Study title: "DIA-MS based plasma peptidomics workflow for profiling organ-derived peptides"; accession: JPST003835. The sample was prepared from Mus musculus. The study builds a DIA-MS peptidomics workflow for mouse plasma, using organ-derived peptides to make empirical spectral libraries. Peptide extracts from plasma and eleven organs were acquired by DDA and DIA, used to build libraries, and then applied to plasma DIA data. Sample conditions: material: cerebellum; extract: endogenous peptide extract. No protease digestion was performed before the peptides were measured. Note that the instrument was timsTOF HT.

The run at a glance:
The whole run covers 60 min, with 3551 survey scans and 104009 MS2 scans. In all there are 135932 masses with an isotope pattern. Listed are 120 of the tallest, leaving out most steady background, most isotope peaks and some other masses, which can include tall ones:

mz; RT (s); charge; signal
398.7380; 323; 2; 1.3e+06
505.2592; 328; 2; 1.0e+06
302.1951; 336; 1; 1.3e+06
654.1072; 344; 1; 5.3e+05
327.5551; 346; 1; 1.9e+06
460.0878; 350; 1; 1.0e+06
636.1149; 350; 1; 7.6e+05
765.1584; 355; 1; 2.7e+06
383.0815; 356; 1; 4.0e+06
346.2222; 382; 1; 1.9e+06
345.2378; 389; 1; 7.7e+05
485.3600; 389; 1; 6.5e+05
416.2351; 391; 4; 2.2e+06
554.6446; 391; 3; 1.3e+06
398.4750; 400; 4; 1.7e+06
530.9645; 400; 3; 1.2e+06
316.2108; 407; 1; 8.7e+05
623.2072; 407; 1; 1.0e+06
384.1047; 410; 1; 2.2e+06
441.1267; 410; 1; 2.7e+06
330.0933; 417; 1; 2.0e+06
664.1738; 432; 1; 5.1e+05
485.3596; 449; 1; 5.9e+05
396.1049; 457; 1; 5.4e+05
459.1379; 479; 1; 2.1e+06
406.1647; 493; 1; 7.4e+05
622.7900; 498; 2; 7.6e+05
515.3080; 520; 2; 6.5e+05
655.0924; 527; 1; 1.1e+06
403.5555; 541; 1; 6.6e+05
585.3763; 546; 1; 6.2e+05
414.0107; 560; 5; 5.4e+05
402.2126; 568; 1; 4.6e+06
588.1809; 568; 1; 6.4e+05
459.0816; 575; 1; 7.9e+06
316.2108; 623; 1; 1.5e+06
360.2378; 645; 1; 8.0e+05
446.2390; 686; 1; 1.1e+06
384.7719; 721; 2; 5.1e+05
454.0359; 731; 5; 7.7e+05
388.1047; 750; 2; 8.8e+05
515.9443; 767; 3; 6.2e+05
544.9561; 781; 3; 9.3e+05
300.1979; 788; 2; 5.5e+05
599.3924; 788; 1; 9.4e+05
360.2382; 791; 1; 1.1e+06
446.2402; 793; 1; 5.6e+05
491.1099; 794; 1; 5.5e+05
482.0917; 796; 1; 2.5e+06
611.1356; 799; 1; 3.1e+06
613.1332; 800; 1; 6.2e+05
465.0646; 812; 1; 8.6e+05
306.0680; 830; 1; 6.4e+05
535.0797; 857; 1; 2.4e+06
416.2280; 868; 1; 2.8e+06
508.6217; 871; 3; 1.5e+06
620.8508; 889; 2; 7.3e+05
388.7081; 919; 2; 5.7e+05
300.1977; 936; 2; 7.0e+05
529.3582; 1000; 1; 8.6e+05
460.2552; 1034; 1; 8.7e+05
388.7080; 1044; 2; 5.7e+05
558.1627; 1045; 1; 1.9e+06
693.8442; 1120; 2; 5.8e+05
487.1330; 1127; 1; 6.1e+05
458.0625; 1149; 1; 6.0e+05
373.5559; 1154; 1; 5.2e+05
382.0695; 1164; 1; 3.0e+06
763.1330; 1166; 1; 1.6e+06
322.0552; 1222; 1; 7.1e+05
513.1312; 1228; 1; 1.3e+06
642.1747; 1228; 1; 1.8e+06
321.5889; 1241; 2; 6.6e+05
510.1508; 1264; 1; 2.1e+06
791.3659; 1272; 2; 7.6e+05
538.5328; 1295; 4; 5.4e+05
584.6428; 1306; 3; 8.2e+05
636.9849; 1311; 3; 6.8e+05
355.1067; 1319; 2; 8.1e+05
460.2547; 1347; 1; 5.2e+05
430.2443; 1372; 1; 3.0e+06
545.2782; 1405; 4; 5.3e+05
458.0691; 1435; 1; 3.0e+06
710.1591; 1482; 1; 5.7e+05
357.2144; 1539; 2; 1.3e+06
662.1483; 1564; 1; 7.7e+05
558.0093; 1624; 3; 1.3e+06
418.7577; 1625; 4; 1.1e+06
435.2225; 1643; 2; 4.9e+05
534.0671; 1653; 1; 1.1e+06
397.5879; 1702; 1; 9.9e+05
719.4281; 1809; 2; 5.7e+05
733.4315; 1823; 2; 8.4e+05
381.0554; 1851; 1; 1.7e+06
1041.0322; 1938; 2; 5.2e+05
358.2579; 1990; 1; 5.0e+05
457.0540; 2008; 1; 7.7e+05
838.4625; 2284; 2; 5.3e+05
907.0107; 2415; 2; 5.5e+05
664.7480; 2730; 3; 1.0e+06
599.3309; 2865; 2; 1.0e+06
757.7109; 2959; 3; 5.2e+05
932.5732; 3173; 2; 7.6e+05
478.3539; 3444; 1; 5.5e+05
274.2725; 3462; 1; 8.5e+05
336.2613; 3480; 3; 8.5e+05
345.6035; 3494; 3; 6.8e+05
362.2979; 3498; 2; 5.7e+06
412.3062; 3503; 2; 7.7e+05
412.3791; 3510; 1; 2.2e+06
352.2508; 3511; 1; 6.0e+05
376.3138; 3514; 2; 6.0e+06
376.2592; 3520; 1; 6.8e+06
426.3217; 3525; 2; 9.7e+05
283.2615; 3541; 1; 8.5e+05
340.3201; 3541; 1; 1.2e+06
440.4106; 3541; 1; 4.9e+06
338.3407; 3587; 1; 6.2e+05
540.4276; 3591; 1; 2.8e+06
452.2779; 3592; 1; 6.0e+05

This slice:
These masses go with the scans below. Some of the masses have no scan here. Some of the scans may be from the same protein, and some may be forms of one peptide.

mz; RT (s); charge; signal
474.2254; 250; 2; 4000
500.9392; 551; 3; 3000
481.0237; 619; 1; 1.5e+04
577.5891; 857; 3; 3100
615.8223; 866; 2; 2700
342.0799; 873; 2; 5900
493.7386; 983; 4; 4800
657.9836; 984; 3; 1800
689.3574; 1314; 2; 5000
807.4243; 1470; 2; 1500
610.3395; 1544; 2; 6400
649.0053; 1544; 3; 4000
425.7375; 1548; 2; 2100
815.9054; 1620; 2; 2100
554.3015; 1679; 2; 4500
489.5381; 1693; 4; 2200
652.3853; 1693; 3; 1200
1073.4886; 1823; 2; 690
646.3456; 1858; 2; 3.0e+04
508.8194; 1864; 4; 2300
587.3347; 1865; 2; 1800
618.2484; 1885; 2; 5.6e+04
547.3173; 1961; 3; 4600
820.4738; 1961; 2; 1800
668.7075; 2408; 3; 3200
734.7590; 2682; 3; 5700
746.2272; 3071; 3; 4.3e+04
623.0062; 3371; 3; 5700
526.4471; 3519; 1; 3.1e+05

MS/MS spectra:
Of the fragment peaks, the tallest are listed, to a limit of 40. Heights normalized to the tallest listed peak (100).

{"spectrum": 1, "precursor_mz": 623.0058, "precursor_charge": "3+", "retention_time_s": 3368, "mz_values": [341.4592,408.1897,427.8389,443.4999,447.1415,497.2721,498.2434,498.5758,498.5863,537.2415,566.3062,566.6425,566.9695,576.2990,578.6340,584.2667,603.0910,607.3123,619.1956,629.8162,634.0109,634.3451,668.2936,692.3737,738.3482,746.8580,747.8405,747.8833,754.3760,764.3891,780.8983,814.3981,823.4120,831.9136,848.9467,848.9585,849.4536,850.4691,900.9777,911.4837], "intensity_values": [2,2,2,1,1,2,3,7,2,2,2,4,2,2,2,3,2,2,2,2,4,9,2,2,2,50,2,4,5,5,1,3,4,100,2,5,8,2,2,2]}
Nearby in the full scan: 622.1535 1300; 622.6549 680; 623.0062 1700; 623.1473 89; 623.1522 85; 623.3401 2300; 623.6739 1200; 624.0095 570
Match: unknown

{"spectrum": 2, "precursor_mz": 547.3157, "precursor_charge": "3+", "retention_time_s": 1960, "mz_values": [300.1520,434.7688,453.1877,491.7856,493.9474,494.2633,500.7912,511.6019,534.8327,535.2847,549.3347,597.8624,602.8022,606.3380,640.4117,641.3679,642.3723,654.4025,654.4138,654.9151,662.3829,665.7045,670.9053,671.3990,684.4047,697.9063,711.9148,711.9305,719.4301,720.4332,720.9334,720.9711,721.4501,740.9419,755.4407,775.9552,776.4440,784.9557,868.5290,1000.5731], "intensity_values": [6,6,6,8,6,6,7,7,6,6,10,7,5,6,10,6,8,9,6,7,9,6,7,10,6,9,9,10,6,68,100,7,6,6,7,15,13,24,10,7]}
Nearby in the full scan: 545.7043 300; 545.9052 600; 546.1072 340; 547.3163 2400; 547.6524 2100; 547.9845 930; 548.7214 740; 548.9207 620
Match: AEVINIIKREDLLN, 0.90
Protein: 4-aminobutyrate aminotransferase, mitochondrial (Abat, P61922)
Fragment annotation:
| m/z | ion |
|---|---|
| 720.9334 | y12 2+ isotope |
| 720.4332 | y12 2+ |
| 784.9557 | y13 2+ |
| 775.9552 | y13-H2O 2+ |
| 776.4440 | y13-NH3 2+ |
| 711.9148 | y12-NH3 2+ |
| 662.3829 | y11-NH3 2+ |
| 697.9063 | b12 2+ |
| 491.7856 | y8-H2O 2+ |
| 500.7912 | y8 2+ |
| 670.9053 | y11 2+ |
| 1000.5731 | y8 |
| 641.3679 | b11 2+ |
| 300.1520 | b3 |

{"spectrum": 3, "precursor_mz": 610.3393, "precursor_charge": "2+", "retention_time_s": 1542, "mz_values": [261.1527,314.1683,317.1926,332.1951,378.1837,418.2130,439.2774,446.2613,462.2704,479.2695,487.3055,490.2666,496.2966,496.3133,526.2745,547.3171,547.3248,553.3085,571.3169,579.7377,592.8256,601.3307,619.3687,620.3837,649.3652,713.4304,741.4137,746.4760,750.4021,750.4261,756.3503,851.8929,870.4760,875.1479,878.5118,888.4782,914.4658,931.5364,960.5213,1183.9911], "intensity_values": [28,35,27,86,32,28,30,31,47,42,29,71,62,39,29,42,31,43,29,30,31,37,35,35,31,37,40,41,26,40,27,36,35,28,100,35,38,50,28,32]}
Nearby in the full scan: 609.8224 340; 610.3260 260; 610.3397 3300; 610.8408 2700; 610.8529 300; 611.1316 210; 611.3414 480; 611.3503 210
Match: [+42.0106]-ADIKTGIFAKN, 0.99
Protein: Amphiphysin (Amph, Q7TQF7)
Fragment annotation:
| m/z | ion |
|---|---|
| 878.5118 | y8 |
| 332.1951 | y3 |
| 496.2966 | y9 2+ |
| 553.3085 | b5-H2O |
| 479.2695 | y4 |
| 741.4137 | b7 |
| 750.4261 | y7 |
| 601.3307 | precursor-H2O 2+ |
| 888.4782 | b8 |
| 314.1683 | a3 |
| 870.4760 | b8-H2O |
| 649.3652 | y6 |
| 571.3169 | b5 |
| 261.1527 | y2 |

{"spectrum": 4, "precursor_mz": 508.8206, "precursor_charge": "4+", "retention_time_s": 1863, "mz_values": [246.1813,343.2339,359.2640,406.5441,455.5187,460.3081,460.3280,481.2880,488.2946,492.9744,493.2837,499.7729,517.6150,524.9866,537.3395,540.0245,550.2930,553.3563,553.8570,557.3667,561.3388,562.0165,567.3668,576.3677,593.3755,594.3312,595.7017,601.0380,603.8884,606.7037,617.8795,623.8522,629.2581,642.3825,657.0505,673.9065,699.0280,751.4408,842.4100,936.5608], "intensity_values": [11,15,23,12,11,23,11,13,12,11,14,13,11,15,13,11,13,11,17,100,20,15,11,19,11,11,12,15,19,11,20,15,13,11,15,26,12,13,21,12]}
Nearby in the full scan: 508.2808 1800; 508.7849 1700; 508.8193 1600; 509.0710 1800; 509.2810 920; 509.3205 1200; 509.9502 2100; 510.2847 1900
Match: TLKIHLTEKGILQPTLKV, 0.99
Protein: Phosphatidate cytidylyltransferase 1 (Cds1, P98191)
Fragment annotation:
| m/z | ion |
|---|---|
| 557.3667 | y5 |
| 359.2640 | y3 |
| 460.3081 | y4 |
| 561.3388 | b10 2+ |
| 617.8795 | b11 2+ |
| 343.2339 | b3 |
| 524.9866 | b14 3+ |
| 936.5608 | b8 |
| 593.3755 | b5 |
| 606.7037 | y16 3+ |
| 246.1813 | y2 |

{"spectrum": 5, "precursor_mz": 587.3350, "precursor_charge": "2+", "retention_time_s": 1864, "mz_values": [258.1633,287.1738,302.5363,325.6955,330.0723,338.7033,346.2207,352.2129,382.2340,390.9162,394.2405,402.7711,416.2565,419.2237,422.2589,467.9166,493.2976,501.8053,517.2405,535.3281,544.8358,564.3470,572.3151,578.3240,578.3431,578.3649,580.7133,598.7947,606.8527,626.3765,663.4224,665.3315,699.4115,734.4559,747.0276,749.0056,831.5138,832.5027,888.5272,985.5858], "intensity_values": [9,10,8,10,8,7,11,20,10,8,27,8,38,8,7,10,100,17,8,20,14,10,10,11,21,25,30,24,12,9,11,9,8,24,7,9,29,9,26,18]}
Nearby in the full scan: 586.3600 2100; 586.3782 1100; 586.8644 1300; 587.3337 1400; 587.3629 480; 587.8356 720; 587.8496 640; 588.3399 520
Match: STPGPAVRLLY, 0.98
Protein: Auxilin (Dnajc6, Q80TZ3)
Fragment annotation:
| m/z | ion |
|---|---|
| 493.2976 | y9 2+ |
| 416.2565 | y7 2+ |
| 831.5138 | y7 |
| 888.5272 | y8 |
| 734.4559 | y6 |
| 578.3431 | int(PGPAVR) |
| 985.5858 | y9 |
| 663.4224 | y5 |
| 578.3240 | precursor-H2O 2+ |
| 564.3470 | y4 |

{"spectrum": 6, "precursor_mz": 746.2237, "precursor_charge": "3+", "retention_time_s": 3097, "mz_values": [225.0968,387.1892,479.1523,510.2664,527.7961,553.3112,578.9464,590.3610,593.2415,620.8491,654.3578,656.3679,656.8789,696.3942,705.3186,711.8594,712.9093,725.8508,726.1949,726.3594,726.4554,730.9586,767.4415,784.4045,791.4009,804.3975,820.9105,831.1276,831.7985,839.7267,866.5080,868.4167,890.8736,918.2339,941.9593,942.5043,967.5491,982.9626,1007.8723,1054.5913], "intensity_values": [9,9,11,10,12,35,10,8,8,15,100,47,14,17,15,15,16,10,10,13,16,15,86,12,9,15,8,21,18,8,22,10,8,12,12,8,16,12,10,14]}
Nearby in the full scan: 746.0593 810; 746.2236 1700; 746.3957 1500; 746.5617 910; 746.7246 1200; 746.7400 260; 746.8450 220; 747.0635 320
Match: no reliable match

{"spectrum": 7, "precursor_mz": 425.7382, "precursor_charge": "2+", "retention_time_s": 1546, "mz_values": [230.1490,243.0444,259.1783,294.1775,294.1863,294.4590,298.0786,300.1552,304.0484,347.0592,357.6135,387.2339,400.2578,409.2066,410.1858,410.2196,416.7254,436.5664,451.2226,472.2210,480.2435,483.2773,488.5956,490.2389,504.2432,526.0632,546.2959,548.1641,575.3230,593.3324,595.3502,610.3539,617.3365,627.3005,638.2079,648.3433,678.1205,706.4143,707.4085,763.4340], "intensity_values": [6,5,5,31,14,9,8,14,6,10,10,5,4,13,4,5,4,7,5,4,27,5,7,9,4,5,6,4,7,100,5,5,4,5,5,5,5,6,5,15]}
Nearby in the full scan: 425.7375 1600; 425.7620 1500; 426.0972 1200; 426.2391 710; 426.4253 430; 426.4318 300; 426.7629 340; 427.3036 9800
Match: SGILADFK, 0.98
Protein: 4-aminobutyrate aminotransferase, mitochondrial (Abat, P61922)
Fragment annotation:
| m/z | ion |
|---|---|
| 593.3324 | y5 |
| 294.1775 | y2 |
| 480.2435 | y4 |
| 763.4340 | y7 |
| 300.1552 | int(LAD) |
| 409.2066 | y3 |
| 575.3230 | y5-H2O |
| 706.4143 | y6 |
| 230.1490 | a3 |
| 416.7254 | precursor-H2O 2+ |

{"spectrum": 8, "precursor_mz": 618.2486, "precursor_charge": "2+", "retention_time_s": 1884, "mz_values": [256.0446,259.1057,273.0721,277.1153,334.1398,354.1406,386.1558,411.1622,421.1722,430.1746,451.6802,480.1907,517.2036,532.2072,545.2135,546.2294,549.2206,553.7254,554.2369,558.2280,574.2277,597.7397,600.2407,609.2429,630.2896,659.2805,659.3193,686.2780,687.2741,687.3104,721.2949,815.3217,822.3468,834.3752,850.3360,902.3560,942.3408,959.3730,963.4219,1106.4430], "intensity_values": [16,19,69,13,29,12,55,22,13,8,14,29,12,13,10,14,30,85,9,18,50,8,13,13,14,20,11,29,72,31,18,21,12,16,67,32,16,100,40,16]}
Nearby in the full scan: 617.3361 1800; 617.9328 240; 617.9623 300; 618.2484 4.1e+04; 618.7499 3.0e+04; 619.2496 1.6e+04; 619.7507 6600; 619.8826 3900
Match: GFSEEHNTWE, 0.40 / none of these, 0.60
Protein: Chromobox protein homolog 5 (Cbx5, Q61686), if the peptide is right
Fragment annotation:
| m/z | ion |
|---|---|
| 687.2741 | b6 |
| 902.3560 | b8 |
| 549.2206 | y4 |
| 334.1398 | y2 |
| 686.2780 | y5 |
| 815.3217 | y6 |
| 451.6802 | b8 2+ |
| 421.1722 | b4 |
| 609.2429 | precursor-H2O 2+ |
| 532.2072 | b5-H2O |

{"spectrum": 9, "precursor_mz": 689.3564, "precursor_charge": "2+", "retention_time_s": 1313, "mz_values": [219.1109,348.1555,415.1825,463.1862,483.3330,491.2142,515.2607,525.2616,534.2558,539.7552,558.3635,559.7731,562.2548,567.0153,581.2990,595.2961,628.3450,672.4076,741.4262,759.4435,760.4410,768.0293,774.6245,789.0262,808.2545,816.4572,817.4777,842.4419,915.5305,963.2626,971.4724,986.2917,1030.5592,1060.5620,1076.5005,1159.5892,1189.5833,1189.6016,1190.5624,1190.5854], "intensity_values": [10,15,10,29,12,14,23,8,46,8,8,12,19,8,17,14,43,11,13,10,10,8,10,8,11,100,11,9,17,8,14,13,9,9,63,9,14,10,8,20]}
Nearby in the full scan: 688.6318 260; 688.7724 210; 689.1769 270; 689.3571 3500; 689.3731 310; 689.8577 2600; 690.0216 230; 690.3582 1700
Match: FAEDVGSNKGAIIG, 0.99
Protein: Amyloid-beta precursor protein (App, P12023)
Fragment annotation:
| m/z | ion |
|---|---|
| 816.4572 | y9 |
| 1076.5005 | b11 |
| 534.2558 | a5 |
| 463.1862 | b4 |
| 1190.5854 | b12 isotope |
| 562.2548 | b5 |
| 915.5305 | y10 |
| 348.1555 | b3 |
| 1189.5833 | b12 |
| 595.2961 | b12 2+ |
| 741.4262 | y8-H2O |
| 672.4076 | y7 |
| 759.4435 | y8 |
| 415.1825 | int(AEDV) |
| 219.1109 | b2 |
| 1030.5592 | y11 |
| 1159.5892 | y12 |
| 558.3635 | y6 |

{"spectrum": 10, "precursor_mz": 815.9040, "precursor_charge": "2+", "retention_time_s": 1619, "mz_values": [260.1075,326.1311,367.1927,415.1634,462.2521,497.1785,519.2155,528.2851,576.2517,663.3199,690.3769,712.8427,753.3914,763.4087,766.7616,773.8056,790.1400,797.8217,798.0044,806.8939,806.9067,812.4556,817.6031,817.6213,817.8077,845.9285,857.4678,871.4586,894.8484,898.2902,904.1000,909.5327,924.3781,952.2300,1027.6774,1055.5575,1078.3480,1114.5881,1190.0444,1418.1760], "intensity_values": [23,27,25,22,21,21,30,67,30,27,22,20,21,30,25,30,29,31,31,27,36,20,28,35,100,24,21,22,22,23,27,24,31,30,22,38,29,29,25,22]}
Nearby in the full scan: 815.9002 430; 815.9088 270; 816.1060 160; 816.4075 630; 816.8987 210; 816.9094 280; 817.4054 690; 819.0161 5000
Match: QMATSGPPTAGGLRWT, 0.90
Protein: Small VCP/p97-interacting protein (Svip, Q3UZP4)
Fragment annotation:
| m/z | ion |
|---|---|
| 528.2851 | y10 2+ |
| 1055.5575 | y10 |
| 576.2517 | b6 |
| 519.2155 | b5 |
| 806.8939 | precursor-H2O 2+ |
| 260.1075 | b2 |
| 415.1634 | b4-NH3 |
| 462.2521 | y3 |

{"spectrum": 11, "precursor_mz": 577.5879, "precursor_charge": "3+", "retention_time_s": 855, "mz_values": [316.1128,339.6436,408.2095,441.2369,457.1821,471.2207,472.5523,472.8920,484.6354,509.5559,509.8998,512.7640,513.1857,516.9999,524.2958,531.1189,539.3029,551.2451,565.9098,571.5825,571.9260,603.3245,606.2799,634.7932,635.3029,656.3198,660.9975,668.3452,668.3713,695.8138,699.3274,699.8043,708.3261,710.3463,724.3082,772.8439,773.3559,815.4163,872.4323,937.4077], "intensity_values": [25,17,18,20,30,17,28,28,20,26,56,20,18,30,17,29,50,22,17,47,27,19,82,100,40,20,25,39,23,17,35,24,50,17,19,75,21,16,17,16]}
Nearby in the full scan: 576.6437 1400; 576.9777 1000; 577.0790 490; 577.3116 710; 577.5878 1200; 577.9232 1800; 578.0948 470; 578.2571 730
Match: DAEFGHDSGFEVRHQ, 0.99
Protein: Amyloid-beta precursor protein (App, P12023)
Fragment annotation:
| m/z | ion |
|---|---|
| 634.7932 | y11 2+ |
| 606.2799 | y10 2+ |
| 772.8439 | y13 2+ |
| 708.3261 | y12 2+ |
| 539.3029 | y4 |
| 571.5825 | precursor-H2O 3+ |
| 668.3452 | y5 |
| 457.1821 | int(FGHD) |
| 472.5523 | y12 3+ |
| 316.1128 | b3 |
| 699.8043 | y12-NH3 2+ |
| 724.3082 | b13 2+ |
| 408.2095 | y6 2+ |
| 872.4323 | y7 |
| 815.4163 | y6 |

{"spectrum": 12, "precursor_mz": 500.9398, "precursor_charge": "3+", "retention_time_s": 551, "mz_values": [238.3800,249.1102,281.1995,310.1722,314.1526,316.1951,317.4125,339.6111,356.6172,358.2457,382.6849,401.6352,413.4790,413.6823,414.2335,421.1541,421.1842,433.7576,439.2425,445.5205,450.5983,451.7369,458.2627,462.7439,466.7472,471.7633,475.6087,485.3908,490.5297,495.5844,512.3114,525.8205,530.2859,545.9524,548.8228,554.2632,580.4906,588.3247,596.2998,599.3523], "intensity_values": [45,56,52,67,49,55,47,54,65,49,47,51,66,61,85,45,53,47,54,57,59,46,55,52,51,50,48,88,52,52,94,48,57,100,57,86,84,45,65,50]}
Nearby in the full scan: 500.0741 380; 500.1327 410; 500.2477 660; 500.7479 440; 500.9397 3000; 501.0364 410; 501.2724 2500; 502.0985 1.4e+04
Match: ISEVIGERLGIPMS, 0.35 / none of these, 0.65
Fragment annotation:
| m/z | ion |
|---|---|
| 451.7369 | y8 2+ |

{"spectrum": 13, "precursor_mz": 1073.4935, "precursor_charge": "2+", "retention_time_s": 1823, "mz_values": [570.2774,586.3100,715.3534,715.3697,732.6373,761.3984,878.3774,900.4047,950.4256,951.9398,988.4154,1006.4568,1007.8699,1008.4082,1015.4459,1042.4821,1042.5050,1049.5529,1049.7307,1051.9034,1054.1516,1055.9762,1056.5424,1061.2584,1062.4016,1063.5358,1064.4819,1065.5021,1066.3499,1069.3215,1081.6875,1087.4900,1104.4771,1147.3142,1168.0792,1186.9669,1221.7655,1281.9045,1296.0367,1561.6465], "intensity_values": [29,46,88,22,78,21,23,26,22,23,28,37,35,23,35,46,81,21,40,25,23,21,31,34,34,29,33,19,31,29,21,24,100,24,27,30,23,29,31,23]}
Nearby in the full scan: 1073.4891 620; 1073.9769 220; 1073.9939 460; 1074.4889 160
Match: RTAAWEPTEPPDGDFQTEV, 0.90
Protein: Adhesion G protein-coupled receptor B2 (Adgrb2, Q8CGM1)
Fragment annotation:
| m/z | ion |
|---|---|
| 1104.4771 | y10 |
| 715.3534 | b6 |
| 1042.5050 | b9 |
| 586.3100 | b5 |
| 1064.4819 | precursor-H2O 2+ |
| 570.2774 | b10 2+ |
| 950.4256 | b17 2+ |

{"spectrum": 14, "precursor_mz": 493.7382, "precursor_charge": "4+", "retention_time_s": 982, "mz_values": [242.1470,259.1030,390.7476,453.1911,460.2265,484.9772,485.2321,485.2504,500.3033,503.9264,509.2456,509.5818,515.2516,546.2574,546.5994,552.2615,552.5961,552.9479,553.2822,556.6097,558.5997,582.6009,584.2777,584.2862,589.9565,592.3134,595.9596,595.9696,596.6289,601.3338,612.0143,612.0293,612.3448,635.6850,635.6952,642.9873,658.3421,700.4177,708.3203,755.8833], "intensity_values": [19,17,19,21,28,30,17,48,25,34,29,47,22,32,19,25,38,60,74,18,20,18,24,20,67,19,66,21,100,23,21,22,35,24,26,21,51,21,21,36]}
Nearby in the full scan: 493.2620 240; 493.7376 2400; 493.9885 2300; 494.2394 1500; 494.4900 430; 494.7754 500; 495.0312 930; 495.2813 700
Match: DAEFGHDSGFEVRHQKL, 0.90
Protein: Amyloid-beta precursor protein (App, P12023)
Fragment annotation:
| m/z | ion |
|---|---|
| 553.2822 | y14 3+ isotope |
| 595.9596 | y15 3+ |
| 552.9479 | y14 3+ |
| 658.3421 | y11 2+ |
| 503.9264 | y13 3+ |
| 390.7476 | y6 2+ |
| 592.3134 | y10-NH3 2+ |

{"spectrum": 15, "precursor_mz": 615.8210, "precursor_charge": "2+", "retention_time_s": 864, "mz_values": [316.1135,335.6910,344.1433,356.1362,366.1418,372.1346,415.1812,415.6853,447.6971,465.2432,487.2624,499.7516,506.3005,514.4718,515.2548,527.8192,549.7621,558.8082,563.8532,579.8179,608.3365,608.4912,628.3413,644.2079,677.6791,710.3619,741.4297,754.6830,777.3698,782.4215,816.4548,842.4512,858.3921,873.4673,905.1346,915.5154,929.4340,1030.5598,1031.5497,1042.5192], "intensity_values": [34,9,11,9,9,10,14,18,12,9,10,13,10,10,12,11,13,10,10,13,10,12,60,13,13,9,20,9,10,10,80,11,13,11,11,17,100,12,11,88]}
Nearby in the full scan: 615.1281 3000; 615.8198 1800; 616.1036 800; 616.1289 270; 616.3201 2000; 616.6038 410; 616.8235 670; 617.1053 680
Compared with scan 9, the neutral mass is about 147.07 Da lighter. Shared peaks include scan 9's y9, y10 and y11. Moved by the same mass: that scan's b4 to 316.1135 (b3 here), b5 to 415.1812 (b4 here), b11 to 929.4340 (b10 here), b12 to 1042.5192 (b11 here).
Match: AEDVGSNKGAIIG, 0.99
Protein: Amyloid-beta precursor protein (App, P12023)
Fragment annotation:
| m/z | ion |
|---|---|
| 929.4340 | b10 |
| 1042.5192 | b11 |
| 816.4548 | y9 |
| 316.1135 | b3 |
| 741.4297 | y8-H2O |
| 915.5154 | y10 |
| 415.1812 | b4 |
| 858.3921 | b9 |
| 1030.5598 | y11 |
| 344.1433 | int(EDV) |

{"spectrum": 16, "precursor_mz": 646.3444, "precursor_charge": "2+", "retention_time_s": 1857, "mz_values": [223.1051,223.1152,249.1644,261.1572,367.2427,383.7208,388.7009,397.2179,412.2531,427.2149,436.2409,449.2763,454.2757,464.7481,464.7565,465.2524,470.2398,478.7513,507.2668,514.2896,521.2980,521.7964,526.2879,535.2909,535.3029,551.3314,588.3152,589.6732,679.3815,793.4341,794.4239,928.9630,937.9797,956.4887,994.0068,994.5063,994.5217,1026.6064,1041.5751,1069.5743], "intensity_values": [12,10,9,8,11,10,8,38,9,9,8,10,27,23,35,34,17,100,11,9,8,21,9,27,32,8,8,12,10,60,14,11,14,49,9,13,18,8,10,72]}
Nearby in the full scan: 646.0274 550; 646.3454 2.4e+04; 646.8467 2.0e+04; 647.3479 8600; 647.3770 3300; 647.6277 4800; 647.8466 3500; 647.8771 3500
Match: SPLRPQNYLFG, 0.99
Protein: Nucleophosmin (Npm1, Q61937)
Fragment annotation:
| m/z | ion |
|---|---|
| 478.7513 | b8 2+ |
| 1069.5743 | b9 |
| 793.4341 | b7 |
| 956.4887 | b8 |
| 397.2179 | b7 2+ |
| 454.2757 | b4 |
| 535.2909 | b9 2+ |
| 470.2398 | b8-NH3 2+ |
| 994.5063 | y8 |
| 223.1051 | y2 |
| 367.2427 | int(PLR) |
| 1041.5751 | a9 |
| 679.3815 | b6 |
| 526.2879 | b9-H2O 2+ |
| 261.1572 | int(LF) |
| 388.7009 | b7-NH3 2+ |
| 551.3314 | b5 |

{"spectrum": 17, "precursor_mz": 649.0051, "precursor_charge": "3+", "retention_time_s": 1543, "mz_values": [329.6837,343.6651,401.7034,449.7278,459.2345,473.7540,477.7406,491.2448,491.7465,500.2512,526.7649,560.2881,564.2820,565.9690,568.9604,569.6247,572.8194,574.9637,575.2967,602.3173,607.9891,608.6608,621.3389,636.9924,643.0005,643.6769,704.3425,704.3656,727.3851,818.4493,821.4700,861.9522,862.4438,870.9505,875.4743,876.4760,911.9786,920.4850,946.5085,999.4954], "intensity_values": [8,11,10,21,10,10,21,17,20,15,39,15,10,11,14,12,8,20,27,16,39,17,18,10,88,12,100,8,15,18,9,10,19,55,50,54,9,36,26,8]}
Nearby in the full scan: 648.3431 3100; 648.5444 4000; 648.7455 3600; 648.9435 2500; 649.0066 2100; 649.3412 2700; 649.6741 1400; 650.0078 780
Match: KQMATSGPPTAGGLRWTVS, 0.99
Protein: Small VCP/p97-interacting protein (Svip, Q3UZP4)
Fragment annotation:
| m/z | ion |
|---|---|
| 704.3425 | b7 |
| 643.0005 | precursor-H2O 3+ |
| 870.9505 | b17 2+ |
| 876.4760 | y8 isotope |
| 875.4743 | y8 |
| 526.7649 | b11-H2O 2+ |
| 920.4850 | b18 2+ |
| 946.5085 | y9 |
| 449.7278 | b9 2+ |
| 491.7465 | b10-H2O 2+ isotope |
| 862.4438 | b17-NH3 2+ |
| 621.3389 | y12 2+ |
| 818.4493 | y7 |
| 491.2448 | b10-H2O 2+ |
| 727.3851 | b15 2+ |
| 560.2881 | b5 |
| 500.2512 | b10 2+ |
| 343.6651 | b7-H2O 2+ |
| 861.9522 | b17-H2O 2+ |
| 564.2820 | b12 2+ |
| 459.2345 | b4 |
| 911.9786 | b18-NH3 2+ |
| 999.4954 | b10 |

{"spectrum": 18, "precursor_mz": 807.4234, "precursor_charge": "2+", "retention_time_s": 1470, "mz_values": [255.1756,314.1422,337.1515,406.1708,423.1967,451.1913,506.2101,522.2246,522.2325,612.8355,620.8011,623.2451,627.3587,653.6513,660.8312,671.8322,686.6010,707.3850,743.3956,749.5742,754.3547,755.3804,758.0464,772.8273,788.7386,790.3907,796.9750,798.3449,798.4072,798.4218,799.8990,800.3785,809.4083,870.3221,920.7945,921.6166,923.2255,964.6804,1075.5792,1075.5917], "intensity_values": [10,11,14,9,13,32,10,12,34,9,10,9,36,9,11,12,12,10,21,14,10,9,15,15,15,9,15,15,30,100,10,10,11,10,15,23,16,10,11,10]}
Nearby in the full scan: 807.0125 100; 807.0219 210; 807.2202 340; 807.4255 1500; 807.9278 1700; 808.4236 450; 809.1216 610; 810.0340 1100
Match: QPQNASTFINRPALG, 0.60 / none of these, 0.40
Protein: 4-aminobutyrate aminotransferase, mitochondrial (Abat, P61922), if the peptide is right
Fragment annotation:
| m/z | ion |
|---|---|
| 798.4218 | precursor-H2O 2+ |
| 627.3587 | y6 |
| 522.2325 | b5-NH3 |
| 451.1913 | b4-NH3 |
| 743.3956 | y14 2+ |
| 337.1515 | b3-NH3 |
| 620.8011 | b11-NH3 2+ |
| 1075.5917 | y10 |

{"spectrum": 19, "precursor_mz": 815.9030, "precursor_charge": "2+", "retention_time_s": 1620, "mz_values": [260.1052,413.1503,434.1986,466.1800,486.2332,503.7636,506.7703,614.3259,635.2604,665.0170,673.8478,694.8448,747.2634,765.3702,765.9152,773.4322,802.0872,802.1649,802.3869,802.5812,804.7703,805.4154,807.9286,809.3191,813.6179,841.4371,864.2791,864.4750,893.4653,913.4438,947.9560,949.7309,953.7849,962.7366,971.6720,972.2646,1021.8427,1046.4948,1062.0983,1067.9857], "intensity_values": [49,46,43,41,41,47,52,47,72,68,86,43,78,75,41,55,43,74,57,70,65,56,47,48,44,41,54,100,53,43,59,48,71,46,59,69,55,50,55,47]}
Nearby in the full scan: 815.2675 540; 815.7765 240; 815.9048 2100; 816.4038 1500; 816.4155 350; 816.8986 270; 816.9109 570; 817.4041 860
Match: QMATSGPPTAGGLRWT, 0.60 / none of these, 0.40
Protein: Small VCP/p97-interacting protein (Svip, Q3UZP4), if the peptide is right
Fragment annotation:
| m/z | ion |
|---|---|
| 260.1052 | b2 |

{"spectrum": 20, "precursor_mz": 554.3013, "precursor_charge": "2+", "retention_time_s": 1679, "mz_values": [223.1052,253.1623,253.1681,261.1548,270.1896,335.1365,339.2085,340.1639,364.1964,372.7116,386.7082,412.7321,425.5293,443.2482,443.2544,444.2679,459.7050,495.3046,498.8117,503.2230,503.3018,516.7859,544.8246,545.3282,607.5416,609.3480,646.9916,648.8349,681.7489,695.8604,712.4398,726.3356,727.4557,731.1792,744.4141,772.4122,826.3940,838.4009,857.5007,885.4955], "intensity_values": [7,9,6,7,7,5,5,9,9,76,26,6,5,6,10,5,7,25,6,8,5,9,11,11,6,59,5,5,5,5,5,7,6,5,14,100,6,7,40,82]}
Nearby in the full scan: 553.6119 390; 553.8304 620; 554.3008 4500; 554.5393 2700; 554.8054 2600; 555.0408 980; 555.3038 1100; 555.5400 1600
Against scan 16, the neutral mass is about 184.09 Da lighter. Recurring here: that scan's y2. Moved by the same mass, divided by the ion's charge: that scan's b4 to 270.1896 (b2 here), b6 to 495.3046 (b4 here), b7 to 609.3480 (b5 here), b8 to 772.4122 (b6 here), b8 2+ to 386.7082 (b6 2+ here).
Match: LRPQNYLFG, 0.90
Protein: Nucleophosmin (Npm1, Q61937)
Fragment annotation:
| m/z | ion |
|---|---|
| 772.4122 | b6 |
| 885.4955 | b7 |
| 609.3480 | b5 |
| 857.5007 | a7 |
| 386.7082 | b6 2+ |
| 495.3046 | b4 |
| 744.4141 | a6 |
| 340.1639 | int(PQN) |
| 516.7859 | b8 2+ |
| 503.2230 | int(PQNY) |
| 223.1052 | y2 |
| 270.1896 | b2 |
| 838.4009 | y7 |
| 253.1681 | b2-NH3 |
| 443.2482 | b7 2+ |

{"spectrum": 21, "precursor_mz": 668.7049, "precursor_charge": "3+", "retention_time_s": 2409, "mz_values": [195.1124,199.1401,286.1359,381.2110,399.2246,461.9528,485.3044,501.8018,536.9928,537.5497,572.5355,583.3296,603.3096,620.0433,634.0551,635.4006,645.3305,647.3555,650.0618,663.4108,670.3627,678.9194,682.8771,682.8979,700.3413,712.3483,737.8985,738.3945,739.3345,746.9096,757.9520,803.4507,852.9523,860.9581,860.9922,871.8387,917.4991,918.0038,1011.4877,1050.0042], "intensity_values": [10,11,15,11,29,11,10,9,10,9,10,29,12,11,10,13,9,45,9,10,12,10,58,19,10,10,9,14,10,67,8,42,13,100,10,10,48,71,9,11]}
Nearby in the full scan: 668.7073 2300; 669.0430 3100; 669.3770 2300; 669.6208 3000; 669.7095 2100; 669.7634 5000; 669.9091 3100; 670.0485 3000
Match: GLLDLQAQYPQFISRVR, 0.99
Protein: 4-aminobutyrate aminotransferase, mitochondrial (Abat, P61922)
Fragment annotation:
| m/z | ion |
|---|---|
| 860.9581 | y14 2+ |
| 918.0038 | y15 2+ isotope |
| 746.9096 | y12 2+ |
| 682.8771 | y11 2+ |
| 917.4991 | y15 2+ |
| 647.3555 | y10 2+ |
| 803.4507 | y13 2+ |
| 399.2246 | b4 |
| 583.3296 | y9 2+ |
| 738.3945 | y12-NH3 2+ |
| 381.2110 | b4-H2O |
| 501.8018 | y8 2+ |
| 737.8985 | y12-H2O 2+ |

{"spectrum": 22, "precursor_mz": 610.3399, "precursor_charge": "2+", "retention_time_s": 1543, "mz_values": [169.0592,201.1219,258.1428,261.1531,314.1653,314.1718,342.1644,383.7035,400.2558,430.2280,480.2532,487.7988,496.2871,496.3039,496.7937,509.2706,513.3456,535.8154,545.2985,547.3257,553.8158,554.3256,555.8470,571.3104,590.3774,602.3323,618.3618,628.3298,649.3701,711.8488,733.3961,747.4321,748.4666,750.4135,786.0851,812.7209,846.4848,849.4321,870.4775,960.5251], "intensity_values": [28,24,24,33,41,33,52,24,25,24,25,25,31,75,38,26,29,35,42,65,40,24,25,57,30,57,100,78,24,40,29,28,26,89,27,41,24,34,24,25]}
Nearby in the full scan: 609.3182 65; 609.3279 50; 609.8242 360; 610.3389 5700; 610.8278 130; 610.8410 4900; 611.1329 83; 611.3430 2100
The same precursor as scan 3 and at about the same time. Shared peaks include scan 3's b5, y2, y6, y7 and y9 2+.
Match: [+42.0106]-ADIKTGIFAKN, 0.99
Protein: Amphiphysin (Amph, Q7TQF7)
Fragment annotation:
| m/z | ion |
|---|---|
| 750.4135 | y7 |
| 628.3298 | b6 |
| 496.3039 | y9 2+ |
| 571.3104 | b5 |
| 342.1644 | b3 |
| 545.2985 | y10-NH3 2+ |
| 553.8158 | y10 2+ |
| 261.1531 | y2 |
| 314.1718 | a3 |
| 733.3961 | y7-NH3 |
| 400.2558 | int(IKTG) |
| 649.3701 | y6 |
| 870.4775 | b8-H2O |

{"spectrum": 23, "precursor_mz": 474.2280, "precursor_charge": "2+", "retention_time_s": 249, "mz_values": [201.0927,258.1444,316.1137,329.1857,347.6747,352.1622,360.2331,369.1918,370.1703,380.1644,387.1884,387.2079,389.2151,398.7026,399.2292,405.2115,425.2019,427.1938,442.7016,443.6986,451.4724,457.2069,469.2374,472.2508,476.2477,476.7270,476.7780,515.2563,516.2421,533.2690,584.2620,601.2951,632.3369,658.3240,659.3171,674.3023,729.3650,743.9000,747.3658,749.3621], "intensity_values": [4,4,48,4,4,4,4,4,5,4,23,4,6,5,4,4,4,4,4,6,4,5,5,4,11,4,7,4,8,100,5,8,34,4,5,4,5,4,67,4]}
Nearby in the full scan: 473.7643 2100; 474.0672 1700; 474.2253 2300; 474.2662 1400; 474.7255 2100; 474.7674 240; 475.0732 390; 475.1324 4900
Relative to scan 15, this peptide measures about 283.19 Da lighter. Recurring here: scan 15's b3. Shifted by that mass: scan 15's y9 to 533.2690 (y6 here), y10 to 632.3369 (y7 here), y11 to 747.3658 (y8 here).
Match: AEDVGSNKGA, 0.99
Protein: Amyloid-beta precursor protein (App, P12023)
Fragment annotation:
| m/z | ion |
|---|---|
| 533.2690 | y6 |
| 747.3658 | y8 |
| 316.1137 | b3 |
| 632.3369 | y7 |
| 476.2477 | y5 |
| 516.2421 | y6-NH3 |
| 389.2151 | y4 |
| 258.1444 | y3-NH3 |
| 515.2563 | y6-H2O |

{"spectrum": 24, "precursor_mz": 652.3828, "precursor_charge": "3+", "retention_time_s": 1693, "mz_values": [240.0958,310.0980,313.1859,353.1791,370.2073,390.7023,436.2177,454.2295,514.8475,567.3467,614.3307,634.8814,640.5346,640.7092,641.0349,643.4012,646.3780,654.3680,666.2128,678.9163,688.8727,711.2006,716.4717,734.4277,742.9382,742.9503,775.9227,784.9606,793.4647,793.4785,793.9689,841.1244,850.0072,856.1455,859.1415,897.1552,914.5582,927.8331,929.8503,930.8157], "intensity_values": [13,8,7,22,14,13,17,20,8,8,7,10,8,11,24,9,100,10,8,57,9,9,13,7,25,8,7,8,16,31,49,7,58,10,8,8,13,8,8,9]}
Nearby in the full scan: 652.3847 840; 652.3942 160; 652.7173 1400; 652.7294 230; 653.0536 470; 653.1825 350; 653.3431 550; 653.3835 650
Match: QQLTQAQEALKSLGALKK, 0.90
Protein: Transducin beta-like protein 2 (Tbl2, Q9R099)
Fragment annotation:
| m/z | ion |
|---|---|
| 646.3780 | precursor-H2O 3+ |
| 850.0072 | y16 2+ |
| 678.9163 | y13 2+ |
| 742.9382 | y14 2+ |
| 353.1791 | b3-NH3 |
| 454.2295 | b4-NH3 |
| 793.4647 | y15 2+ |
| 370.2073 | b3 |
| 716.4717 | y7 |
| 240.0958 | b2-NH3 |
| 634.8814 | y12-NH3 2+ |
| 643.4012 | y12 2+ |
| 784.9606 | y15-NH3 2+ |
| 514.8475 | y10 2+ |
| 734.4277 | y14-NH3 2+ |
| 775.9227 | b15-NH3 2+ |

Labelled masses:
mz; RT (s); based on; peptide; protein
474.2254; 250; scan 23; AEDVGSNKGA; App
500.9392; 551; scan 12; ISEVIGERLGIPMS (only a guess); -
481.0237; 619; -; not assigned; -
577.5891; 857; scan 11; DAEFGHDSGFEVRHQ; App
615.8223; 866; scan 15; AEDVGSNKGAIIG; App
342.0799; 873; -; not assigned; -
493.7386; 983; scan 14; DAEFGHDSGFEVRHQKL; App
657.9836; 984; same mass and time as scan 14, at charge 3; DAEFGHDSGFEVRHQKL; App
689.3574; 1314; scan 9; FAEDVGSNKGAIIG; App
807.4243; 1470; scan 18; QPQNASTFINRPALG (uncertain); Abat, if the peptide is right
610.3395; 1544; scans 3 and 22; [+42.0106]-ADIKTGIFAKN; Amph
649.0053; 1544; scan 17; KQMATSGPPTAGGLRWTVS; Svip
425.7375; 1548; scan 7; SGILADFK; Abat
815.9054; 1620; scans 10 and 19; QMATSGPPTAGGLRWT; Svip
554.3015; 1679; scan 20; LRPQNYLFG; Npm1
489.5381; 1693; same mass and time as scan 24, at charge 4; QQLTQAQEALKSLGALKK; Tbl2
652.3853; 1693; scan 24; QQLTQAQEALKSLGALKK; Tbl2
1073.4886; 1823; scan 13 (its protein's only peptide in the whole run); RTAAWEPTEPPDGDFQTEV; Adgrb2 (rests on one peptide)
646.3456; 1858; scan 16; SPLRPQNYLFG; Npm1
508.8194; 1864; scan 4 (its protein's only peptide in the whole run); TLKIHLTEKGILQPTLKV; Cds1 (rests on one peptide)
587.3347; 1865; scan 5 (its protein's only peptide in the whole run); STPGPAVRLLY; Dnajc6 (rests on one peptide)
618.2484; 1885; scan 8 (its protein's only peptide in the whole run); GFSEEHNTWE (only a guess); Cbx5, if the peptide is right (rests on one peptide)
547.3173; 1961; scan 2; AEVINIIKREDLLN; Abat
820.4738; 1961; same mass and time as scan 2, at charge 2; AEVINIIKREDLLN; Abat
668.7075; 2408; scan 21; GLLDLQAQYPQFISRVR; Abat
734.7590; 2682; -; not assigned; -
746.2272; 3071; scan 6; not assigned; -
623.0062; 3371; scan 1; not assigned; -
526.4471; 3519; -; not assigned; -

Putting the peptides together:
- Scans 2, 7 and 21: 3 peptides of 4-aminobutyrate aminotransferase, mitochondrial (Abat, P61922). These scans cover residues 393-406, 418-434 and 493-500 of its 500 residues. Scan 18 may belong here too.
- Scans 9, 11, 14, 15 and 23: 5 peptides of Amyloid-beta precursor protein (App, P12023). These scans cover residues 672-688 and 691-704 of its 770 residues.
- Scans 10 and 17: 2 peptides of Small VCP/p97-interacting protein (Svip, Q3UZP4). These scans cover residues 59-77 of its 77 residues. Scan 19 may belong here too.
- Scans 16 and 20: 2 peptides of Nucleophosmin (Npm1, Q61937). These scans cover residues 10-20 of its 292 residues.